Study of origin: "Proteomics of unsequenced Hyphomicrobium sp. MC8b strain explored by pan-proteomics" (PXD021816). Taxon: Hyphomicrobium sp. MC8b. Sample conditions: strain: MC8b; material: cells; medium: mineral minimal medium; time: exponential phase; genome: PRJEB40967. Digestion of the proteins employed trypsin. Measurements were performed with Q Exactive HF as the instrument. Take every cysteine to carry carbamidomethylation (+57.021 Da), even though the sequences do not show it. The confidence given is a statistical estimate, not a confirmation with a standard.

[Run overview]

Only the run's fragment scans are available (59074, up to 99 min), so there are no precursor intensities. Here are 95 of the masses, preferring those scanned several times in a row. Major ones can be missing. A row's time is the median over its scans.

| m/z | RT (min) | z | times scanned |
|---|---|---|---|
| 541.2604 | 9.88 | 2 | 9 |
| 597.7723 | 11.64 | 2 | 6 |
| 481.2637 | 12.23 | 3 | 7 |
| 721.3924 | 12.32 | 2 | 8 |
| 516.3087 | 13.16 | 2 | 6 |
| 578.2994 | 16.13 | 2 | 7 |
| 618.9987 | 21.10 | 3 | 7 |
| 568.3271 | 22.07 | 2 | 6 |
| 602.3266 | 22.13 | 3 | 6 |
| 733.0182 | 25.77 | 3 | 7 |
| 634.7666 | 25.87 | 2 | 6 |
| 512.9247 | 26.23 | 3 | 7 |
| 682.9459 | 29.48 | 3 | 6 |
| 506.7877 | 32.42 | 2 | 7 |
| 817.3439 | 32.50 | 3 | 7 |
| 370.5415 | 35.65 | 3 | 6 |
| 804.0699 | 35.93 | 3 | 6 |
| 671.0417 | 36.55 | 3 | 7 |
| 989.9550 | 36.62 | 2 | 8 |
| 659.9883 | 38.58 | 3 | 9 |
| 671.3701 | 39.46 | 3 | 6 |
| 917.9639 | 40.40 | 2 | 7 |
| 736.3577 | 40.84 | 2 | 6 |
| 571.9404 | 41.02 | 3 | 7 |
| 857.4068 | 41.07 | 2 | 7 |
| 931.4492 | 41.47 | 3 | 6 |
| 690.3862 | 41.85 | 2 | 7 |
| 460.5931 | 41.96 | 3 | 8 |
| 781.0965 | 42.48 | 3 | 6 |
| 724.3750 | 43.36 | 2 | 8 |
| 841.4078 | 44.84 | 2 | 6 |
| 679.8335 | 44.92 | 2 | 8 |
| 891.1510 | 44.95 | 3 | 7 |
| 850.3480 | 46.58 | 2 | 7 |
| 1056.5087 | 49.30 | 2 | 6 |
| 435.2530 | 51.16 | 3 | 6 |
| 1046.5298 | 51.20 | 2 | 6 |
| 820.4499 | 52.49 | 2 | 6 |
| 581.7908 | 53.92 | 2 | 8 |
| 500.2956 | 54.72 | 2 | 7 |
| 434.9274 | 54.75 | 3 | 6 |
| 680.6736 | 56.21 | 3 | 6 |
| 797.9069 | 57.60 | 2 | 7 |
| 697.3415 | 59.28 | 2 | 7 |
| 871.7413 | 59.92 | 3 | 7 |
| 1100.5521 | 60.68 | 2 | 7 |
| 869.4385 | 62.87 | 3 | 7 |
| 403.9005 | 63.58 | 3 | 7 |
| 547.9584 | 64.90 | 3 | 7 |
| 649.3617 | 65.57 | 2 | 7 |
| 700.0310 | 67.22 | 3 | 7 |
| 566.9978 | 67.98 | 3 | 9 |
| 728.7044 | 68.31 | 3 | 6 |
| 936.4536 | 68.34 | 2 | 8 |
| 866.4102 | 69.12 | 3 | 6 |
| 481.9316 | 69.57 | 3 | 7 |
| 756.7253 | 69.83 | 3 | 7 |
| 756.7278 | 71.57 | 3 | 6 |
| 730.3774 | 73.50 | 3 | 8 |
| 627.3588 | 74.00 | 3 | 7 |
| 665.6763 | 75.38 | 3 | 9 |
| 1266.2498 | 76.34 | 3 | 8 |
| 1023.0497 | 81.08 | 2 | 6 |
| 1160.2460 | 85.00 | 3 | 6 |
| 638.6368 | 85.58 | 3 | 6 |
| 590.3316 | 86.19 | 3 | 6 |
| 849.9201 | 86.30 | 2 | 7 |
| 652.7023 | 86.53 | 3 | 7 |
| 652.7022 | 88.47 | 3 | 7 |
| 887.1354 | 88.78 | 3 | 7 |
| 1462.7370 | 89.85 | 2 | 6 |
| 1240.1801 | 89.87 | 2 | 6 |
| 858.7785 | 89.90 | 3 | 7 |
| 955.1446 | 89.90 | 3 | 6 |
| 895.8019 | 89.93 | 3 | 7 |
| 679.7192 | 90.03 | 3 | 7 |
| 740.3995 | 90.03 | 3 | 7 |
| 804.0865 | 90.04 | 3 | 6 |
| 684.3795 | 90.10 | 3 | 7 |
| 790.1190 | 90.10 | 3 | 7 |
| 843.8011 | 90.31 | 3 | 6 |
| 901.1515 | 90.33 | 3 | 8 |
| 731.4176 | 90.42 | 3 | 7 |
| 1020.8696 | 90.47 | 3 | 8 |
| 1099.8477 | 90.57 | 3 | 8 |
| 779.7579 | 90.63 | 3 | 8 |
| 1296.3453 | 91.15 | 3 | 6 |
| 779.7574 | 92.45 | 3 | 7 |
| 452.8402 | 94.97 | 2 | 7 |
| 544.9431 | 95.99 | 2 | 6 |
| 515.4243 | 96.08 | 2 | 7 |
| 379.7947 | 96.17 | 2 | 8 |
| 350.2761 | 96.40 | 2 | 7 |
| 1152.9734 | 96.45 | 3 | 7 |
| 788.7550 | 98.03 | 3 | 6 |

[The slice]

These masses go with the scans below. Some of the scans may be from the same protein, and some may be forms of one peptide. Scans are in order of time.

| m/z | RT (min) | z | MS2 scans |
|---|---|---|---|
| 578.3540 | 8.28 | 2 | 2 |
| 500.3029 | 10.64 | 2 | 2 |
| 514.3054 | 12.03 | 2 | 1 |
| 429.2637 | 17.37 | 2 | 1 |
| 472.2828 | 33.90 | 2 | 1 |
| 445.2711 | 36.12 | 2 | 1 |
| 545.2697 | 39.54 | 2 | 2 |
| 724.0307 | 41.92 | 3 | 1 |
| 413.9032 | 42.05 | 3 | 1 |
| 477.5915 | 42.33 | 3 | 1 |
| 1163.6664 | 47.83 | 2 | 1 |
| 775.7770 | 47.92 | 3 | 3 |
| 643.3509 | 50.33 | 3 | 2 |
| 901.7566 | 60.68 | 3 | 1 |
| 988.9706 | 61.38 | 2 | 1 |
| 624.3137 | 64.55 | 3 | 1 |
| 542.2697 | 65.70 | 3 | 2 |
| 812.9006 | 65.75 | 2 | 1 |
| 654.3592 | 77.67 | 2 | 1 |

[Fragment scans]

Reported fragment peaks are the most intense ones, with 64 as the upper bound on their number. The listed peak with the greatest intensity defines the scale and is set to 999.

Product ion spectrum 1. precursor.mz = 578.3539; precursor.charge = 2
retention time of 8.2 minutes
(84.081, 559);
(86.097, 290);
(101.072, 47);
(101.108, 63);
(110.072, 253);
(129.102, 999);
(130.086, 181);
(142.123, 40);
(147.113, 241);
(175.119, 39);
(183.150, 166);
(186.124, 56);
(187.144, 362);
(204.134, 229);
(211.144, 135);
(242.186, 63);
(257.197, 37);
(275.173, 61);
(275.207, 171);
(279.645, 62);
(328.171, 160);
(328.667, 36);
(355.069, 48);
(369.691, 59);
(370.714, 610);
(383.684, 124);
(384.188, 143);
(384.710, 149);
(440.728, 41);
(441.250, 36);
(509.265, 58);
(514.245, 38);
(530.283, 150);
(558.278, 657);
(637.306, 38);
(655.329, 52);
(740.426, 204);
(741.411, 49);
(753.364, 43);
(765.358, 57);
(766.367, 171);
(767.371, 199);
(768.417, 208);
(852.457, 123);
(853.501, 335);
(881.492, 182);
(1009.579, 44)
Sequence: RYTHPLLKK
Probability: 95%
Source protein: Small ribosomal subunit protein uS17 (rpsQ, A0A1I7NCU6, Hyphomicrobium facile)
Annotated peaks:
| m/z | ion |
|---|---|
| 84.081 | K-NH3 immonium |
| 86.097 | L/I immonium |
| 101.108 | K immonium |
| 110.072 | H immonium |
| 129.102 | y1-H2O |
| 130.086 | y1-NH3 |
| 147.113 | y1 |
| 257.197 | y2-H2O |
| 275.207 | y2 |
| 279.645 | b4^2+ |
| 328.171 | b5^2+ |
| 384.710 | b6^2+ |
| 441.250 | b7^2+ |
| 530.283 | a4 |
| 558.278 | b4 |
| 655.329 | b5 |
| 768.417 | b6 |
| 853.501 | a7 |
| 881.492 | b7 |
| 1009.579 | b8 |

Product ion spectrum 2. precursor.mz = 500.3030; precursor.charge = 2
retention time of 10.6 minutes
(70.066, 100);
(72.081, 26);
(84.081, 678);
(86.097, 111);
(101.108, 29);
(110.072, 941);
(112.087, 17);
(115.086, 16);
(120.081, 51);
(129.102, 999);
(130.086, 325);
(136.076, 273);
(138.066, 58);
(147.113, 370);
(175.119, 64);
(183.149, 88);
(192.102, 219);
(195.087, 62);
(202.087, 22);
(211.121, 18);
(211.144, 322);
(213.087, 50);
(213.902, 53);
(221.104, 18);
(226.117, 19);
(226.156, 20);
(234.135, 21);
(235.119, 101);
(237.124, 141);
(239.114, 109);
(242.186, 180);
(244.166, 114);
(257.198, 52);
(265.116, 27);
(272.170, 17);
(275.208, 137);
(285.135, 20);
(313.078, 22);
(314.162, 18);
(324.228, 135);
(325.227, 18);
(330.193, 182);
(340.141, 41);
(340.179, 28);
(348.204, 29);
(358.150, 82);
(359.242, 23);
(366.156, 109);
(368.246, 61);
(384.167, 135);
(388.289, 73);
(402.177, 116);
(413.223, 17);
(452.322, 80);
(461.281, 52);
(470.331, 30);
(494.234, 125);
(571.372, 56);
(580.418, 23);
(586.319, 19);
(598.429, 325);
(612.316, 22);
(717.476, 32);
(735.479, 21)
Against scan 1, this peptide measures about 156.10 Da lighter. Shared peaks include that scan's y1 and y2. Moved by the same mass: scan 1's b4 to 402.177 (b3 here), b6 to 612.316 (b5 here).
Sequence: YTHPLLKK
Probability: 95%
Source protein: Small ribosomal subunit protein uS17 (rpsQ, A0A1I7NCU6, Hyphomicrobium facile)
Annotated peaks:
| m/z | ion |
|---|---|
| 70.066 | P immonium |
| 84.081 | K-NH3 immonium |
| 86.097 | L/I immonium |
| 101.108 | K immonium |
| 110.072 | H immonium |
| 129.102 | y1-H2O |
| 130.086 | y1-NH3 |
| 136.076 | Y immonium |
| 147.113 | y1 |
| 183.149 | PL-CO internal |
| 211.121 | TH-CO internal |
| 211.144 | PL internal |
| 221.104 | TH-H2O internal |
| 235.119 | HP internal |
| 237.124 | a2 |
| 239.114 | TH internal |
| 242.186 | LK internal |
| 257.198 | y2-H2O |
| 265.116 | b2 |
| 275.208 | y2 |
| 324.228 | PLL internal |
| 348.204 | HPL internal |
| 368.246 | y6^2+ |
| 384.167 | b3-H2O |
| 388.289 | y3 |
| 402.177 | b3 |
| 452.322 | PLLK internal |
| 598.429 | y5 |
| 612.316 | b5 |
| 735.479 | y6 |

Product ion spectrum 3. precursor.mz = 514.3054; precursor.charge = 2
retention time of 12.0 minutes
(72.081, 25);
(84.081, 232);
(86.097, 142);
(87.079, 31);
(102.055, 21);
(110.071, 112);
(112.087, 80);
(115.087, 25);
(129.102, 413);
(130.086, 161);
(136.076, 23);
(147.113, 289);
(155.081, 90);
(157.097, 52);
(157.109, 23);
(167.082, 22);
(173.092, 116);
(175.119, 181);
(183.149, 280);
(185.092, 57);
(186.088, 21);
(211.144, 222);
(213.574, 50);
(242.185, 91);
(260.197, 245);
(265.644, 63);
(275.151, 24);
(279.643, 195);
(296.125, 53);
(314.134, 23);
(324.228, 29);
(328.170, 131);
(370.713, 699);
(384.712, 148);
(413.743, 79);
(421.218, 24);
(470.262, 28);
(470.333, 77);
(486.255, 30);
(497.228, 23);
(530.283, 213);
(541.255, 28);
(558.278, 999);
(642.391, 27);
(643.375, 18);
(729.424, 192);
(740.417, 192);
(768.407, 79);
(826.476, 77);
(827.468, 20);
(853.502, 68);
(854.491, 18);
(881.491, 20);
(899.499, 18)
Relative to scan 1, this peptide measures about 128.10 Da lighter. The peaks in common include scan 1's b4, b4^2+, b5^2+, b6, b6^2+, b7 and y1.
Sequence: RYTHPLLK
Probability: 75%
Source protein: Small ribosomal subunit protein uS17 (rpsQ, A0A1I7NCU6, Hyphomicrobium facile), if the peptide is right
Annotated peaks:
| m/z | ion |
|---|---|
| 84.081 | K-NH3 immonium |
| 86.097 | L/I immonium |
| 110.071 | H immonium |
| 112.087 | R-NH3 immonium |
| 129.102 | y1-H2O |
| 130.086 | y1-NH3 |
| 136.076 | Y immonium |
| 147.113 | y1 |
| 183.149 | PL-CO internal |
| 211.144 | PL internal |
| 242.185 | y2-H2O |
| 260.197 | y2 |
| 279.643 | b4^2+ |
| 324.228 | PLL internal |
| 328.170 | b5^2+ |
| 384.712 | b6^2+ |
| 421.218 | b3 |
| 470.333 | y4 |
| 530.283 | a4 |
| 541.255 | b4-NH3 |
| 558.278 | b4 |
| 740.417 | a6 |
| 768.407 | b6 |
| 853.502 | y7-H2O |
| 881.491 | b7 |

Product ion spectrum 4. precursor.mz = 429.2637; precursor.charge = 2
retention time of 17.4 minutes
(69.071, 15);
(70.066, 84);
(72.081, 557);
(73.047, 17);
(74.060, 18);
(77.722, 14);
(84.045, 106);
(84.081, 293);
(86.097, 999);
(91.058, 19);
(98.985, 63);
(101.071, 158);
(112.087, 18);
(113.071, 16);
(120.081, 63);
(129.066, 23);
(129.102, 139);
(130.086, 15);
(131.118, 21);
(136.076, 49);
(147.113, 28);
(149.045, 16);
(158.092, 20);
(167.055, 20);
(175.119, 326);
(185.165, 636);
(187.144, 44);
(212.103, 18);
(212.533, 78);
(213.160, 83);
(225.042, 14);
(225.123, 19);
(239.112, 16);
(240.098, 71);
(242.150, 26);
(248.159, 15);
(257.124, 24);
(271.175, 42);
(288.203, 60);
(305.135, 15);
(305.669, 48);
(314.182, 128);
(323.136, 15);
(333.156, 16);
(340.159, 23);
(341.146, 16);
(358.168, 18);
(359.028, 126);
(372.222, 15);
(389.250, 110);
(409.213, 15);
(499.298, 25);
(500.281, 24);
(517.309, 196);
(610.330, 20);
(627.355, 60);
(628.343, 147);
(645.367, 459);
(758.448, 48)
Sequence: VIQQTIR
Probability: 99%
Source protein: Acetyl-coenzyme A carboxylase carboxyl transferase subunit beta (accD, A0A1I7MV32, Hyphomicrobium facile)
Annotated peaks:
| m/z | ion |
|---|---|
| 72.081 | V immonium |
| 74.060 | T immonium |
| 84.045 | Q-NH3 immonium |
| 86.097 | L/I immonium |
| 101.071 | Q immonium |
| 112.087 | R-NH3 immonium |
| 158.092 | y1-NH3 |
| 175.119 | y1 |
| 185.165 | a2 |
| 213.160 | b2 |
| 242.150 | IQ internal |
| 257.124 | QQ internal |
| 271.175 | y2-NH3 |
| 288.203 | y2 |
| 314.182 | y5-H2O^2+ |
| 372.222 | y3-NH3 |
| 389.250 | y3 |
| 499.298 | y4-H2O |
| 500.281 | y4-NH3 |
| 517.309 | y4 |
| 627.355 | y5-H2O |
| 628.343 | y5-NH3 |
| 645.367 | y5 |
| 758.448 | y6 |

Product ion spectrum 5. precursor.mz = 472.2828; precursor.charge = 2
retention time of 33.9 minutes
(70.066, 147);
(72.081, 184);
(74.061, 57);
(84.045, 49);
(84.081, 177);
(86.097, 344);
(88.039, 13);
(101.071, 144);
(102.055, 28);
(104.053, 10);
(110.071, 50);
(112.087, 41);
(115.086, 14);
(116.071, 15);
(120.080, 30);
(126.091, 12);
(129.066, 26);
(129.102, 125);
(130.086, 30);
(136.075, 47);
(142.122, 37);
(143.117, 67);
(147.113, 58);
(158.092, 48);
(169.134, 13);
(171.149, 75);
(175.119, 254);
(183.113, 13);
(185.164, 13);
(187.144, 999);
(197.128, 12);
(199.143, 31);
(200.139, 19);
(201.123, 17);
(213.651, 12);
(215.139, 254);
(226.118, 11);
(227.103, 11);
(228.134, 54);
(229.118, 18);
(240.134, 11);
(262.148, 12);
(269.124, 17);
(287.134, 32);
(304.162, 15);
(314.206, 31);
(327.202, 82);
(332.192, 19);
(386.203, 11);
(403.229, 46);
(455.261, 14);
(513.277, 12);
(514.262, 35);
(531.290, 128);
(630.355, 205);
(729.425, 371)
Sequence: TIVVQVER
Probability: 99%
Source protein: Small ribosomal subunit protein uS17 (rpsQ, A0A1I7NCU6, Hyphomicrobium facile)
Annotated peaks:
| m/z | ion |
|---|---|
| 72.081 | V immonium |
| 74.061 | a1 |
| 84.045 | E-H2O immonium |
| 86.097 | L/I immonium |
| 101.071 | Q immonium |
| 102.055 | E immonium |
| 112.087 | R-NH3 immonium |
| 158.092 | y1-NH3 |
| 171.149 | VV-CO internal |
| 175.119 | y1 |
| 187.144 | a2 |
| 197.128 | b2-H2O |
| 199.143 | VV internal |
| 200.139 | VQ-CO internal |
| 201.123 | VE-CO internal |
| 215.139 | b2 |
| 228.134 | VQ internal |
| 229.118 | VE internal |
| 287.134 | y2-NH3 |
| 304.162 | y2 |
| 314.206 | b3 |
| 327.202 | VVQ internal |
| 386.203 | y3-NH3 |
| 403.229 | y3 |
| 513.277 | y4-H2O |
| 514.262 | y4-NH3 |
| 531.290 | y4 |
| 630.355 | y5 |
| 729.425 | y6 |

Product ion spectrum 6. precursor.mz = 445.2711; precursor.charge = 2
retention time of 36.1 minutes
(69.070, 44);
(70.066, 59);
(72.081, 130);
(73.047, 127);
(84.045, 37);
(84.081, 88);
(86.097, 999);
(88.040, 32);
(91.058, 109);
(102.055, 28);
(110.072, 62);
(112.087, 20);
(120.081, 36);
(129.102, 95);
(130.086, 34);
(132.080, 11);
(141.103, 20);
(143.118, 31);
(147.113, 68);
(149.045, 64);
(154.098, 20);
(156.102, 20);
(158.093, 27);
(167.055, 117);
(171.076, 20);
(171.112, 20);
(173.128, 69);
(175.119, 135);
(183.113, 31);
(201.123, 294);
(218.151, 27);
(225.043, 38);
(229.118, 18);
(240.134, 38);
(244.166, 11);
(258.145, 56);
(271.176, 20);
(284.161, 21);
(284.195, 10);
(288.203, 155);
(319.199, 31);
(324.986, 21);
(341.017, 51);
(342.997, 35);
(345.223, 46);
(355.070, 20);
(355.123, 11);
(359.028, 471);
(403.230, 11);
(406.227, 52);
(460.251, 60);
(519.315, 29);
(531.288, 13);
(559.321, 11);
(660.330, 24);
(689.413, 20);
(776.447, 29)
Sequence: ISGLLSTAK
Probability: 99%
Source protein: Acetyl-coenzyme A carboxylase carboxyl transferase subunit beta (accD, A0A1I7MV32, Hyphomicrobium facile)
Annotated peaks:
| m/z | ion |
|---|---|
| 84.081 | K-NH3 immonium |
| 86.097 | L/I immonium |
| 129.102 | y1-H2O |
| 130.086 | y1-NH3 |
| 143.118 | GL-CO internal |
| 147.113 | y1 |
| 171.112 | GL internal |
| 173.128 | a2 |
| 183.113 | b2-H2O |
| 201.123 | b2 |
| 218.151 | y2 |
| 240.134 | b3-H2O |
| 258.145 | b3 |
| 284.195 | GLL internal |
| 319.199 | y3 |
| 406.227 | y4 |
| 519.315 | y5 |
| 689.413 | y7 |
| 776.447 | y8 |

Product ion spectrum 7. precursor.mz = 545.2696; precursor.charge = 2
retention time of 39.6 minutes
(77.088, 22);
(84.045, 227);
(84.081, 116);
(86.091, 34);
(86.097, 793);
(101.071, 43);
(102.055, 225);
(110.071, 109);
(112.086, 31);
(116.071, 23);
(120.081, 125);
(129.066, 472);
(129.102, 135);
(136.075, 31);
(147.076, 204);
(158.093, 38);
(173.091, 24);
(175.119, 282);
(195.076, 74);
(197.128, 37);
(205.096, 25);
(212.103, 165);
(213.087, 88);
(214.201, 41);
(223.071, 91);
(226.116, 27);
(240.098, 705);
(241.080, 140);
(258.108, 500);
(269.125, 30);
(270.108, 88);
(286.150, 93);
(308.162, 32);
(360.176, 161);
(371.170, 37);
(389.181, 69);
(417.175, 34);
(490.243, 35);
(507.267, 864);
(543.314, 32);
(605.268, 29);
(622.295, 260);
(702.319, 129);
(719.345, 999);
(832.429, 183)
Sequence: EQLPDGFQR
Probability: 99%
Source protein: Acetyl-coenzyme A carboxylase carboxyl transferase subunit beta (accD, A0A1I7MV32, Hyphomicrobium facile)
Annotated peaks:
| m/z | ion |
|---|---|
| 84.045 | E-H2O immonium |
| 86.097 | L/I immonium |
| 101.071 | Q immonium |
| 102.055 | a1 |
| 112.086 | R-NH3 immonium |
| 120.081 | F immonium |
| 158.093 | y1-NH3 |
| 175.119 | y1 |
| 205.096 | GF internal |
| 213.087 | PD internal |
| 240.098 | b2-H2O |
| 241.080 | b2-NH3 |
| 258.108 | b2 |
| 270.108 | PDG internal |
| 286.150 | y2-NH3 |
| 360.176 | y6^2+ |
| 417.175 | PDGF internal |
| 490.243 | y4-NH3 |
| 507.267 | y4 |
| 605.268 | y5-NH3 |
| 622.295 | y5 |
| 702.319 | y6-NH3 |
| 719.345 | y6 |
| 832.429 | y7 |

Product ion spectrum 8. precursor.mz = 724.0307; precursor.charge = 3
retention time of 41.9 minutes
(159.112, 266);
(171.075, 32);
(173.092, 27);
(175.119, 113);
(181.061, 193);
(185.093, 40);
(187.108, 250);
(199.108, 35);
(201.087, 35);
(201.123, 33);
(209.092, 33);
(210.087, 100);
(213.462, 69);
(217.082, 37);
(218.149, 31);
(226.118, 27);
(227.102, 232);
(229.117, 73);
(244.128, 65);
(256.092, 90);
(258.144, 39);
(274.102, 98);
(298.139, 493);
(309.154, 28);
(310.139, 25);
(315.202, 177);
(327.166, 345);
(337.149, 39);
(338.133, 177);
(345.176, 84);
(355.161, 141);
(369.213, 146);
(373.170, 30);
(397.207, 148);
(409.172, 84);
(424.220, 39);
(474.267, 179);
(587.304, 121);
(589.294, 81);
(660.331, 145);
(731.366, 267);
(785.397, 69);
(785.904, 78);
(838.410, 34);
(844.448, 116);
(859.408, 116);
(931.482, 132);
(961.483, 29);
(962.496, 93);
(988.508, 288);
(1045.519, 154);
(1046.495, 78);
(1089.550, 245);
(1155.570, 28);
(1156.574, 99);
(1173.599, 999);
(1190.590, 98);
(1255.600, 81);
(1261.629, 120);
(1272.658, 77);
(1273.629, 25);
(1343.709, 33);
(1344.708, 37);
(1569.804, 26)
Sequence: no reliable match

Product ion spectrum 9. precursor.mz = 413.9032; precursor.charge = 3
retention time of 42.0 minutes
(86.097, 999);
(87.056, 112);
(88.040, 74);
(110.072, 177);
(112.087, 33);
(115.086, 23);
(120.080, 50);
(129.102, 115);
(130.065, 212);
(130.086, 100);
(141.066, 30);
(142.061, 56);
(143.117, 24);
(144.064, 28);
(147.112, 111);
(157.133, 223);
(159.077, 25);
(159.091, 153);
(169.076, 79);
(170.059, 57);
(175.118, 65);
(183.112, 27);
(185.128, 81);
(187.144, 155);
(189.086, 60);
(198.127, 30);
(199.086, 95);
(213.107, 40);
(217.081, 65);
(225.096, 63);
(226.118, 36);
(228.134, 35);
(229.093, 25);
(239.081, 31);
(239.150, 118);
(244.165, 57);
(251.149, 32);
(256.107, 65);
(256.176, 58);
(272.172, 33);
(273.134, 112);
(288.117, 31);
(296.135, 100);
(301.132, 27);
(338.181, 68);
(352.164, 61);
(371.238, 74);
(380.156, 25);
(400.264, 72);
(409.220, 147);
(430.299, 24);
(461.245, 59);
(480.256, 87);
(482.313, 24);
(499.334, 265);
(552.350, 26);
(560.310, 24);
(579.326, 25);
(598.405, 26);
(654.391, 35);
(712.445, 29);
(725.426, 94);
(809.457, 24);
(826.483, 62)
Sequence: NWINNVVRPK
Probability: 99%
Source protein: Acetyl-coenzyme A carboxylase carboxyl transferase subunit beta (accD, A0A1I7MV32, Hyphomicrobium facile)
Annotated peaks:
| m/z | ion |
|---|---|
| 86.097 | L/I immonium |
| 87.056 | a1 |
| 112.087 | R-NH3 immonium |
| 129.102 | y1-H2O |
| 130.086 | y1-NH3 |
| 147.112 | y1 |
| 159.091 | W immonium |
| 228.134 | IN internal |
| 229.093 | NN internal |
| 244.165 | y2 |
| 256.176 | VR internal |
| 273.134 | a2 |
| 301.132 | b2 |
| 400.264 | y3 |
| 482.313 | y4-NH3 |
| 499.334 | y4 |
| 598.405 | y5 |
| 712.445 | y6 |
| 809.457 | y7-NH3 |
| 826.483 | y7 |

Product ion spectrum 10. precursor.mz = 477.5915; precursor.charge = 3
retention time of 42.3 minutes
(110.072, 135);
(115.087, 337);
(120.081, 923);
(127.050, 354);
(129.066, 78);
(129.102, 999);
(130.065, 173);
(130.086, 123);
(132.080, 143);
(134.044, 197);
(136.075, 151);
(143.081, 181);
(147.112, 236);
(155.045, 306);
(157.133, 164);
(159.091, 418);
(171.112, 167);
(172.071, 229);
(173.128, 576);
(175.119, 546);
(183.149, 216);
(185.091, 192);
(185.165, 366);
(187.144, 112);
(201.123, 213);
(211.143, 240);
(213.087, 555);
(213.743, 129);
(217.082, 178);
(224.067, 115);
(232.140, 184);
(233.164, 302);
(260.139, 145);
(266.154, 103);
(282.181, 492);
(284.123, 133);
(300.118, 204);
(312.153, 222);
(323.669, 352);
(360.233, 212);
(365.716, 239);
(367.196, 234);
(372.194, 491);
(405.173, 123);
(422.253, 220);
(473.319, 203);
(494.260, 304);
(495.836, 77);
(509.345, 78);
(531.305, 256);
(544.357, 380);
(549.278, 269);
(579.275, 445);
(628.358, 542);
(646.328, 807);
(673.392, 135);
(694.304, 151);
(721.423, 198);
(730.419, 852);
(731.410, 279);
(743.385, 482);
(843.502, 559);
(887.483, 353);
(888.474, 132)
Sequence: GNSETVLGEALKGR
Probability: 99%
Source protein: Predicted oxidoreductase (SAMN04488557_3228, A0A1I7NSC5, Hyphomicrobium facile)
Annotated peaks:
| m/z | ion |
|---|---|
| 155.045 | b2-NH3 |
| 172.071 | b2 |
| 175.119 | y1 |
| 232.140 | y2 |
| 360.233 | y3 |
| 365.716 | y7^2+ |
| 422.253 | y8^2+ |
| 473.319 | y4 |
| 544.357 | y5 |
| 673.392 | y6 |
| 730.419 | y7 |
| 843.502 | y8 |

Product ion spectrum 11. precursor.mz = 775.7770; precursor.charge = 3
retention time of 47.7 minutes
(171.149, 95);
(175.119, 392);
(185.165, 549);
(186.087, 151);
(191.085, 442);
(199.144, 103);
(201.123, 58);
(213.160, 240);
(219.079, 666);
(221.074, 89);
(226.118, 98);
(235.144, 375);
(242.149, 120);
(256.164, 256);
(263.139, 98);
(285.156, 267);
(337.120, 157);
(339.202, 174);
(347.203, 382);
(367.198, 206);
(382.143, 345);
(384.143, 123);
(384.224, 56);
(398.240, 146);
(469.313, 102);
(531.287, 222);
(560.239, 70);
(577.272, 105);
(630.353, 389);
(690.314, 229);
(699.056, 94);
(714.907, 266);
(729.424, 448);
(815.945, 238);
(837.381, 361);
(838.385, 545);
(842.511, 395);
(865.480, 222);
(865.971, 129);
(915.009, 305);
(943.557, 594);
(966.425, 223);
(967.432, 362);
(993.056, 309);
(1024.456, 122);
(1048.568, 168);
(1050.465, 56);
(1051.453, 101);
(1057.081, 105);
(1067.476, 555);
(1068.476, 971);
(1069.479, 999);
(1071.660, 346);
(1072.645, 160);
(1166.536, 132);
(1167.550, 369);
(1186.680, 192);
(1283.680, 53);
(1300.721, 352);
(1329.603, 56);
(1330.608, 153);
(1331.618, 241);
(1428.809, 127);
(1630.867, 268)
Relative to scan 5, this peptide measures about 1381.76 Da heavier. Shared peaks include scan 5's y1, y4, y5 and y6.
Sequence: VLQGVVVSDKNDKTIVVQVER
Probability: 99%
Source protein: Small ribosomal subunit protein uS17 (rpsQ, A0A1I7NCU6, Hyphomicrobium facile)
Annotated peaks:
| m/z | ion |
|---|---|
| 175.119 | y1 |
| 185.165 | a2 |
| 213.160 | b2 |
| 256.164 | GVV internal |
| 285.156 | QGV internal |
| 384.224 | QGVV internal |
| 398.240 | b4 |
| 531.287 | y4 |
| 630.353 | y5 |
| 714.907 | y12^2+ |
| 729.424 | y6 |
| 815.945 | y14^2+ |
| 842.511 | y7 |
| 865.480 | y15^2+ |
| 915.009 | y16^2+ |
| 943.557 | y8 |
| 993.056 | y18^2+ |
| 1048.568 | y19-NH3^2+ |
| 1057.081 | y19^2+ |
| 1071.660 | y9 |
| 1186.680 | y10 |
| 1283.680 | y11-NH3 |
| 1300.721 | y11 |
| 1428.809 | y12 |
| 1630.867 | y14 |
Probable co-eluting peptide: SMYVTEFNNDTAR (2+, m/z 774.34): b2 219.079, y3 347.203, b3 382.143, y6 690.314, y7 837.381, y8 966.425, y9 1067.476, y10 1166.536, y11 1329.603

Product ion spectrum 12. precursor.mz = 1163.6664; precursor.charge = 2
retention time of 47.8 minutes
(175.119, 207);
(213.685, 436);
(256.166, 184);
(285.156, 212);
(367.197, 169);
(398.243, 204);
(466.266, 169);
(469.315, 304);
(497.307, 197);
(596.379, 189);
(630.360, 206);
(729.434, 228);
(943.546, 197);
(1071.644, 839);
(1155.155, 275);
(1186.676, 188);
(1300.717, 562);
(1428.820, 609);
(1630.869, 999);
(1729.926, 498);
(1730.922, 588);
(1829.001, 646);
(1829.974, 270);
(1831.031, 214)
Sequence: VLQGVVVSDKNDKTIVVQVER as its M+1 isotope
Probability: 99%
Source protein: Small ribosomal subunit protein uS17 (rpsQ, A0A1I7NCU6, Hyphomicrobium facile)
Annotated peaks:
| m/z | ion |
|---|---|
| 175.119 | y1 |
| 256.166 | GVV internal |
| 285.156 | QGV internal |
| 398.243 | b4 |
| 469.315 | a5 |
| 497.307 | b5 |
| 596.379 | b6 |
| 630.360 | y5 |
| 729.434 | y6 |
| 943.546 | y8 |
| 1071.644 | y9 |
| 1186.676 | y10 |
| 1300.717 | y11 |
| 1428.820 | y12 |
| 1630.869 | y14 |
| 1729.926 | y15 |
| 1730.922 | y15 isotope |
| 1829.001 | y16 |

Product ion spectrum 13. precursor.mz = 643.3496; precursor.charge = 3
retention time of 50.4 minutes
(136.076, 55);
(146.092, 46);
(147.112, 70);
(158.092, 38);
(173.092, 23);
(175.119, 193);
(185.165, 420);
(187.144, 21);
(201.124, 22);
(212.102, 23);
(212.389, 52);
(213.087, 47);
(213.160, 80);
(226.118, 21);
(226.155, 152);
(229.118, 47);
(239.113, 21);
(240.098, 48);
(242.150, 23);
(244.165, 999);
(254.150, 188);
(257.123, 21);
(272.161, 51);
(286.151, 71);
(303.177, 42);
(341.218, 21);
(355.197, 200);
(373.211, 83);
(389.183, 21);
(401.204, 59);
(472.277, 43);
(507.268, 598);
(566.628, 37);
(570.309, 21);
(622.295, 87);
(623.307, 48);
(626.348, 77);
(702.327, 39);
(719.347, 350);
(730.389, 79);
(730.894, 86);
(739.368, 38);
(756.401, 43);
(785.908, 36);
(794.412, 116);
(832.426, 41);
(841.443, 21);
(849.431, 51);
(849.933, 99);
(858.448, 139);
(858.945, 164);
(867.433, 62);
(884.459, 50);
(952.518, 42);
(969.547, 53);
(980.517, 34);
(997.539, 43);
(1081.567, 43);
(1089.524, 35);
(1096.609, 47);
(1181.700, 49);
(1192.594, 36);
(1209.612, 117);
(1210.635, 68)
Relative to scan 7, the neutral mass is about 838.50 Da heavier. Shared peaks include scan 7's y1, y4, y5, y6 and y7. Shifted by that mass: that scan's b2 to 1096.609 (b9 here).
Sequence: VIQQTIREQLPDGFQR
Probability: 99%
Source protein: Acetyl-coenzyme A carboxylase carboxyl transferase subunit beta (accD, A0A1I7MV32, Hyphomicrobium facile)
Annotated peaks:
| m/z | ion |
|---|---|
| 158.092 | y1-NH3 |
| 175.119 | y1 |
| 185.165 | a2 |
| 213.087 | PD internal |
| 213.160 | b2 |
| 242.150 | IQ internal |
| 257.123 | QQ internal |
| 286.151 | y2-NH3 |
| 303.177 | y2 |
| 341.218 | b3 |
| 507.268 | y4 |
| 622.295 | y5 |
| 702.327 | y6-NH3 |
| 719.347 | y6 |
| 730.389 | y12^2+ |
| 730.894 | b13-H2O^2+ |
| 785.908 | y13-NH3^2+ |
| 794.412 | y13^2+ |
| 832.426 | y7 |
| 849.933 | y14-NH3^2+ |
| 858.448 | y14^2+ |
| 858.945 | y14^2+ isotope |
| 1089.524 | y9 |
| 1096.609 | b9 |

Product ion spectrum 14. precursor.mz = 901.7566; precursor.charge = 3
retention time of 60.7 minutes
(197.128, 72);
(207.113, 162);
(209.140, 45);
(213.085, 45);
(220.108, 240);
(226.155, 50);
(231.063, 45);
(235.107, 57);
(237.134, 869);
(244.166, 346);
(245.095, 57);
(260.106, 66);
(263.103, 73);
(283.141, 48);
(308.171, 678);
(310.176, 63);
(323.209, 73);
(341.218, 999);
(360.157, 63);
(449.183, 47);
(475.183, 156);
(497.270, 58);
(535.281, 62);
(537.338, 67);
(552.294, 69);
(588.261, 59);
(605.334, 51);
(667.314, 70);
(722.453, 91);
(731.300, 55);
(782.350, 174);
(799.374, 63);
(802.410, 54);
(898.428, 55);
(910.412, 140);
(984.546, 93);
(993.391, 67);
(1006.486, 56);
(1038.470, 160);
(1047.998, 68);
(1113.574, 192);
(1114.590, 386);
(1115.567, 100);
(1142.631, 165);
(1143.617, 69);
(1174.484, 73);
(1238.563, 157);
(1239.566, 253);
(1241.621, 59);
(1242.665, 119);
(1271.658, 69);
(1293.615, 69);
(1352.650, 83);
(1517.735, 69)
Sequence: no confident match

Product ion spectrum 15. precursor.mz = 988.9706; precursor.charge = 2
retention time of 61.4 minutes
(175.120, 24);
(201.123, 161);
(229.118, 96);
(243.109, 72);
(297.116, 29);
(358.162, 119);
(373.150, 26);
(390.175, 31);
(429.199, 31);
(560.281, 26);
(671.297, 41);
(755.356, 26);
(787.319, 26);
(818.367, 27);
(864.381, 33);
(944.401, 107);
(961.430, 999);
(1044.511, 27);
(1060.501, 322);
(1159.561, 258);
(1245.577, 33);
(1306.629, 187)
Sequence: DLEANQFVVPGSNYHMR
Probability: 99%
Source protein: Acetyl-coenzyme A carboxylase carboxyl transferase subunit beta (accD, A0A1I7MV32, Hyphomicrobium facile)
Annotated peaks:
| m/z | ion |
|---|---|
| 175.120 | y1 |
| 201.123 | a2 |
| 229.118 | b2 |
| 243.109 | NQ internal |
| 358.162 | b3 |
| 390.175 | NQF internal |
| 429.199 | b4 |
| 671.297 | b6 |
| 818.367 | b7 |
| 864.381 | y7 |
| 944.401 | y8-NH3 |
| 961.430 | y8 |
| 1060.501 | y9 |
| 1159.561 | y10 |
| 1306.629 | y11 |

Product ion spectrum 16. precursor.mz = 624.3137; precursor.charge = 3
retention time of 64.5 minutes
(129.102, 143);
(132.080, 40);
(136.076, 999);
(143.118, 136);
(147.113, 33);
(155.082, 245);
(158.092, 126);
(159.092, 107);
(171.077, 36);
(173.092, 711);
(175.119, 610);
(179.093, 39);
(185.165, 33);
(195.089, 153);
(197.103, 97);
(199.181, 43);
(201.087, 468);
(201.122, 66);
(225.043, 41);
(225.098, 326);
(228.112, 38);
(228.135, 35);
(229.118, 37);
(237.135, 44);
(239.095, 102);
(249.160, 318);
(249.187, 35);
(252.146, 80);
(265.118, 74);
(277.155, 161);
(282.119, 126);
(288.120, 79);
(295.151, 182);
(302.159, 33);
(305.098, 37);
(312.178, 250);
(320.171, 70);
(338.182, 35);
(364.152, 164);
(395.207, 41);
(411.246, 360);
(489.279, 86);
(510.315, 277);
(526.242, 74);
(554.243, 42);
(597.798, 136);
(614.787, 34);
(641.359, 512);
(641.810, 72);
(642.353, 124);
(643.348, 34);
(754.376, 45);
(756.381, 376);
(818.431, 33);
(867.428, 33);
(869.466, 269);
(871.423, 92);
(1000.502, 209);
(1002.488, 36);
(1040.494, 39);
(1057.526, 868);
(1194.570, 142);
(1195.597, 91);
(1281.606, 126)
Sequence: AEYLLSHGMIDMVVHR
Probability: 99%
Source protein: Acetyl-coenzyme A carboxylase carboxyl transferase subunit beta (accD, A0A1I7MV32, Hyphomicrobium facile)
Annotated peaks:
| m/z | ion |
|---|---|
| 136.076 | Y immonium |
| 158.092 | y1-NH3 |
| 173.092 | a2 |
| 175.119 | y1 |
| 195.089 | HG internal |
| 197.103 | SH-CO internal |
| 201.087 | b2 |
| 201.122 | LS internal |
| 225.098 | SH internal |
| 229.118 | ID internal |
| 237.135 | VH internal |
| 249.160 | YL-CO internal |
| 277.155 | YL internal |
| 282.119 | SHG internal |
| 295.151 | y2-NH3 |
| 312.178 | y2 |
| 320.171 | LSH-H2O internal |
| 338.182 | LSH internal |
| 364.152 | b3 |
| 411.246 | y3 |
| 510.315 | y4 |
| 597.798 | y10^2+ |
| 641.359 | y5 |
| 756.381 | y6 |
| 869.466 | y7 |
| 871.423 | b8 |
| 1000.502 | y8 |
| 1040.494 | y9-NH3 |
| 1057.526 | y9 |
| 1281.606 | y11 |

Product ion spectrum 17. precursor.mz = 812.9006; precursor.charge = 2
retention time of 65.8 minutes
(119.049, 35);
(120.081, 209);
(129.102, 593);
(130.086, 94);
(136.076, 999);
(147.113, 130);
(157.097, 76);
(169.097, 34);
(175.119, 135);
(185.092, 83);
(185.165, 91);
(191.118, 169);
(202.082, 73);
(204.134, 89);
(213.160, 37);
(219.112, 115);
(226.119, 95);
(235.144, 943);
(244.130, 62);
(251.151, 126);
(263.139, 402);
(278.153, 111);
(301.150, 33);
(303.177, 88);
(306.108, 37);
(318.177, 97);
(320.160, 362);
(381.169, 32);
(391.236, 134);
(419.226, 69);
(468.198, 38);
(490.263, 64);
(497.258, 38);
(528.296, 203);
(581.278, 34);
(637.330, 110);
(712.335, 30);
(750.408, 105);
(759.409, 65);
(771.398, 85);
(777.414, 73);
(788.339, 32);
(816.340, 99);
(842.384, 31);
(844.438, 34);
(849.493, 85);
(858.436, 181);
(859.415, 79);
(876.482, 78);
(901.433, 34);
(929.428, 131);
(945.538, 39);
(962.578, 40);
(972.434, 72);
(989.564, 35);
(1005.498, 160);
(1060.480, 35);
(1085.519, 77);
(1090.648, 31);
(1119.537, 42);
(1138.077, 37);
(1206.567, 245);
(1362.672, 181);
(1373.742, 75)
Sequence: YVGVSNFSGWHLMK
Probability: 99%
Source protein: Predicted oxidoreductase (SAMN04488557_3228, A0A1I7NSC5, Hyphomicrobium facile)
Annotated peaks:
| m/z | ion |
|---|---|
| 120.081 | F immonium |
| 129.102 | y1-H2O |
| 130.086 | y1-NH3 |
| 136.076 | Y immonium |
| 147.113 | y1 |
| 157.097 | VG internal |
| 202.082 | SN internal |
| 226.119 | GVS-H2O internal |
| 235.144 | a2 |
| 244.130 | GVS internal |
| 251.151 | HL internal |
| 263.139 | b2 |
| 278.153 | y2 |
| 301.150 | VSN internal |
| 320.160 | b3 |
| 381.169 | GWH internal |
| 391.236 | y3 |
| 419.226 | b4 |
| 468.198 | SGWH internal |
| 528.296 | y4 |
| 771.398 | y6 |
| 858.436 | y7 |
| 1005.498 | y8 |
| 1119.537 | y9 |
| 1206.567 | y10 |
| 1362.672 | y12 |

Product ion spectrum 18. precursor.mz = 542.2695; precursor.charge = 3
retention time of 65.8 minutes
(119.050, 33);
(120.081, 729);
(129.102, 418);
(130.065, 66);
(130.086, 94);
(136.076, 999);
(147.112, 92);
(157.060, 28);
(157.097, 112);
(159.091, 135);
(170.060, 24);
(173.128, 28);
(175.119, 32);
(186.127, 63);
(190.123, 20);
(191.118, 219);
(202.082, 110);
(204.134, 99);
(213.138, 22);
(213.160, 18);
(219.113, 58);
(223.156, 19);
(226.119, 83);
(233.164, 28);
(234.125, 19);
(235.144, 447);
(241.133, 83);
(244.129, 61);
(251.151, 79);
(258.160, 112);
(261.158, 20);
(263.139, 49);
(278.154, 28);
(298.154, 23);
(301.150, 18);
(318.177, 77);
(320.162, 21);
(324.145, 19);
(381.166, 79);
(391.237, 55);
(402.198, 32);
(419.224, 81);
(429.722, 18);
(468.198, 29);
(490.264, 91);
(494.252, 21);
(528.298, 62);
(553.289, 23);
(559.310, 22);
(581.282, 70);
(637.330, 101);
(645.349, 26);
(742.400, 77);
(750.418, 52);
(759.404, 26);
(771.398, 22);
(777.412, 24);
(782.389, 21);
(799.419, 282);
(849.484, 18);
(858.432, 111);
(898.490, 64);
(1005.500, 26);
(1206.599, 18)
Same neutral mass as scan 17, in a different charge state and at about the same time. Shared peaks include scan 17's b3, y1, y2, y3, y4, y6, y7 and y8.
Sequence: YVGVSNFSGWHLMK
Probability: 99%
Source protein: Predicted oxidoreductase (SAMN04488557_3228, A0A1I7NSC5, Hyphomicrobium facile)
Annotated peaks:
| m/z | ion |
|---|---|
| 120.081 | F immonium |
| 129.102 | y1-H2O |
| 130.086 | y1-NH3 |
| 136.076 | Y immonium |
| 147.112 | y1 |
| 157.097 | VG internal |
| 159.091 | W immonium |
| 202.082 | SN internal |
| 223.156 | HL-CO internal |
| 226.119 | GVS-H2O internal |
| 235.144 | a2 |
| 244.129 | GVS internal |
| 251.151 | HL internal |
| 263.139 | b2 |
| 278.154 | y2 |
| 301.150 | VSN internal |
| 320.162 | b3 |
| 324.145 | WH internal |
| 381.166 | GWH internal |
| 391.237 | y3 |
| 429.722 | y7^2+ |
| 468.198 | SGWH internal |
| 494.252 | y8-H2O^2+ |
| 528.298 | y4 |
| 771.398 | y6 |
| 858.432 | y7 |
| 1005.500 | y8 |

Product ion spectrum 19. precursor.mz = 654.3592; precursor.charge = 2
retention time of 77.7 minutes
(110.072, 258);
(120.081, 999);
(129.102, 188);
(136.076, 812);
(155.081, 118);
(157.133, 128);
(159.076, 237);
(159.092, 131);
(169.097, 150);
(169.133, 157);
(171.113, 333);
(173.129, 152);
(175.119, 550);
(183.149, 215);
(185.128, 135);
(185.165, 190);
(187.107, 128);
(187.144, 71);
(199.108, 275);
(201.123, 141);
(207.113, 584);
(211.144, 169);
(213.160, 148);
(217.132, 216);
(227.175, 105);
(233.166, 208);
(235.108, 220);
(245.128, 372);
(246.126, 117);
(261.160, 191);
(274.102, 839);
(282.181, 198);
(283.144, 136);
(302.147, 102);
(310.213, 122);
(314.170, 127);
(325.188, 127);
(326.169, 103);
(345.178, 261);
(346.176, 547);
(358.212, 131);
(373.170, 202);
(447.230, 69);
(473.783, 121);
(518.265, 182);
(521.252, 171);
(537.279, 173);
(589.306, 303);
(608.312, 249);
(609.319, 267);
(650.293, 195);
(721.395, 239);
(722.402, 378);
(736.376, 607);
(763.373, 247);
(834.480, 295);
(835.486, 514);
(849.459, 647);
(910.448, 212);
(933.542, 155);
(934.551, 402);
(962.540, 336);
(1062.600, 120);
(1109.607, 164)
Sequence: TPFILFAASGGAR
Probability: 99%
Source protein: Acetyl-coenzyme A carboxylase carboxyl transferase subunit beta (accD, A0A1I7MV32, Hyphomicrobium facile)
Annotated peaks:
| m/z | ion |
|---|---|
| 120.081 | F immonium |
| 171.113 | a2 |
| 175.119 | y1 |
| 199.108 | b2 |
| 346.176 | b3 |
| 358.212 | PFI internal |
| 447.230 | y5 |
| 518.265 | y6 |
| 589.306 | y7 |
| 736.376 | y8 |
| 849.459 | y9 |
| 962.540 | y10 |
| 1109.607 | y11 |
Probable co-eluting peptide: SFYFLEMNTR (2+, m/z 654.31): b2 235.108, y4 521.252, y5 650.293, y6 763.373, y7 910.448

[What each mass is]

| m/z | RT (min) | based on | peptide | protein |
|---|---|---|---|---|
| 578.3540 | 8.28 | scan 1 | RYTHPLLKK | rpsQ |
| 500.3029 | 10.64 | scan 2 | YTHPLLKK | rpsQ |
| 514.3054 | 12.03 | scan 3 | RYTHPLLK (uncertain) | rpsQ, if the peptide is right |
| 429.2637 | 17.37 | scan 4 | VIQQTIR | accD |
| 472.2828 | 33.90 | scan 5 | TIVVQVER | rpsQ |
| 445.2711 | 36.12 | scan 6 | ISGLLSTAK | accD |
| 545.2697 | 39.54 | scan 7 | EQLPDGFQR | accD |
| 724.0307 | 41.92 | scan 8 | unassigned | - |
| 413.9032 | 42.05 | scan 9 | NWINNVVRPK | accD |
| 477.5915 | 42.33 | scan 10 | GNSETVLGEALKGR | Predicted oxidoreductase (A0A1I7NSC5) |
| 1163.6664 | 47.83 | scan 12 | VLQGVVVSDKNDKTIVVQVER as its M+1 isotope | rpsQ |
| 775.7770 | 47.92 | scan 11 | VLQGVVVSDKNDKTIVVQVER | rpsQ |
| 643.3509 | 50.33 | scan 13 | VIQQTIREQLPDGFQR | accD |
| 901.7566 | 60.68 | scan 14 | unassigned | - |
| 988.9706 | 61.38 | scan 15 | DLEANQFVVPGSNYHMR | accD |
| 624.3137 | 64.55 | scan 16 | AEYLLSHGMIDMVVHR | accD |
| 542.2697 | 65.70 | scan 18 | YVGVSNFSGWHLMK | Predicted oxidoreductase (A0A1I7NSC5) |
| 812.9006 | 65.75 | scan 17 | YVGVSNFSGWHLMK | Predicted oxidoreductase (A0A1I7NSC5) |
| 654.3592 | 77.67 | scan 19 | TPFILFAASGGAR | accD |

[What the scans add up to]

- Scans 1, 2, 5, 11 and 12: 4 peptides of Small ribosomal subunit protein uS17 (rpsQ, A0A1I7NCU6, Hyphomicrobium facile). These scans cover residues 5-34 of its 76 residues. Scan 3 may belong here too.
- Scans 4, 6, 7, 9, 13, 15, 16 and 19: 8 peptides of Acetyl-coenzyme A carboxylase carboxyl transferase subunit beta (accD, A0A1I7MV32, Hyphomicrobium facile). These scans cover residues 2-20, 42-58, 158-170 and 236-267 of its 361 residues.
- Scans 10, 17 and 18: 2 peptides of Predicted oxidoreductase (SAMN04488557_3228, A0A1I7NSC5, Hyphomicrobium facile). These scans cover residues 65-78 and 154-167 of its 341 residues.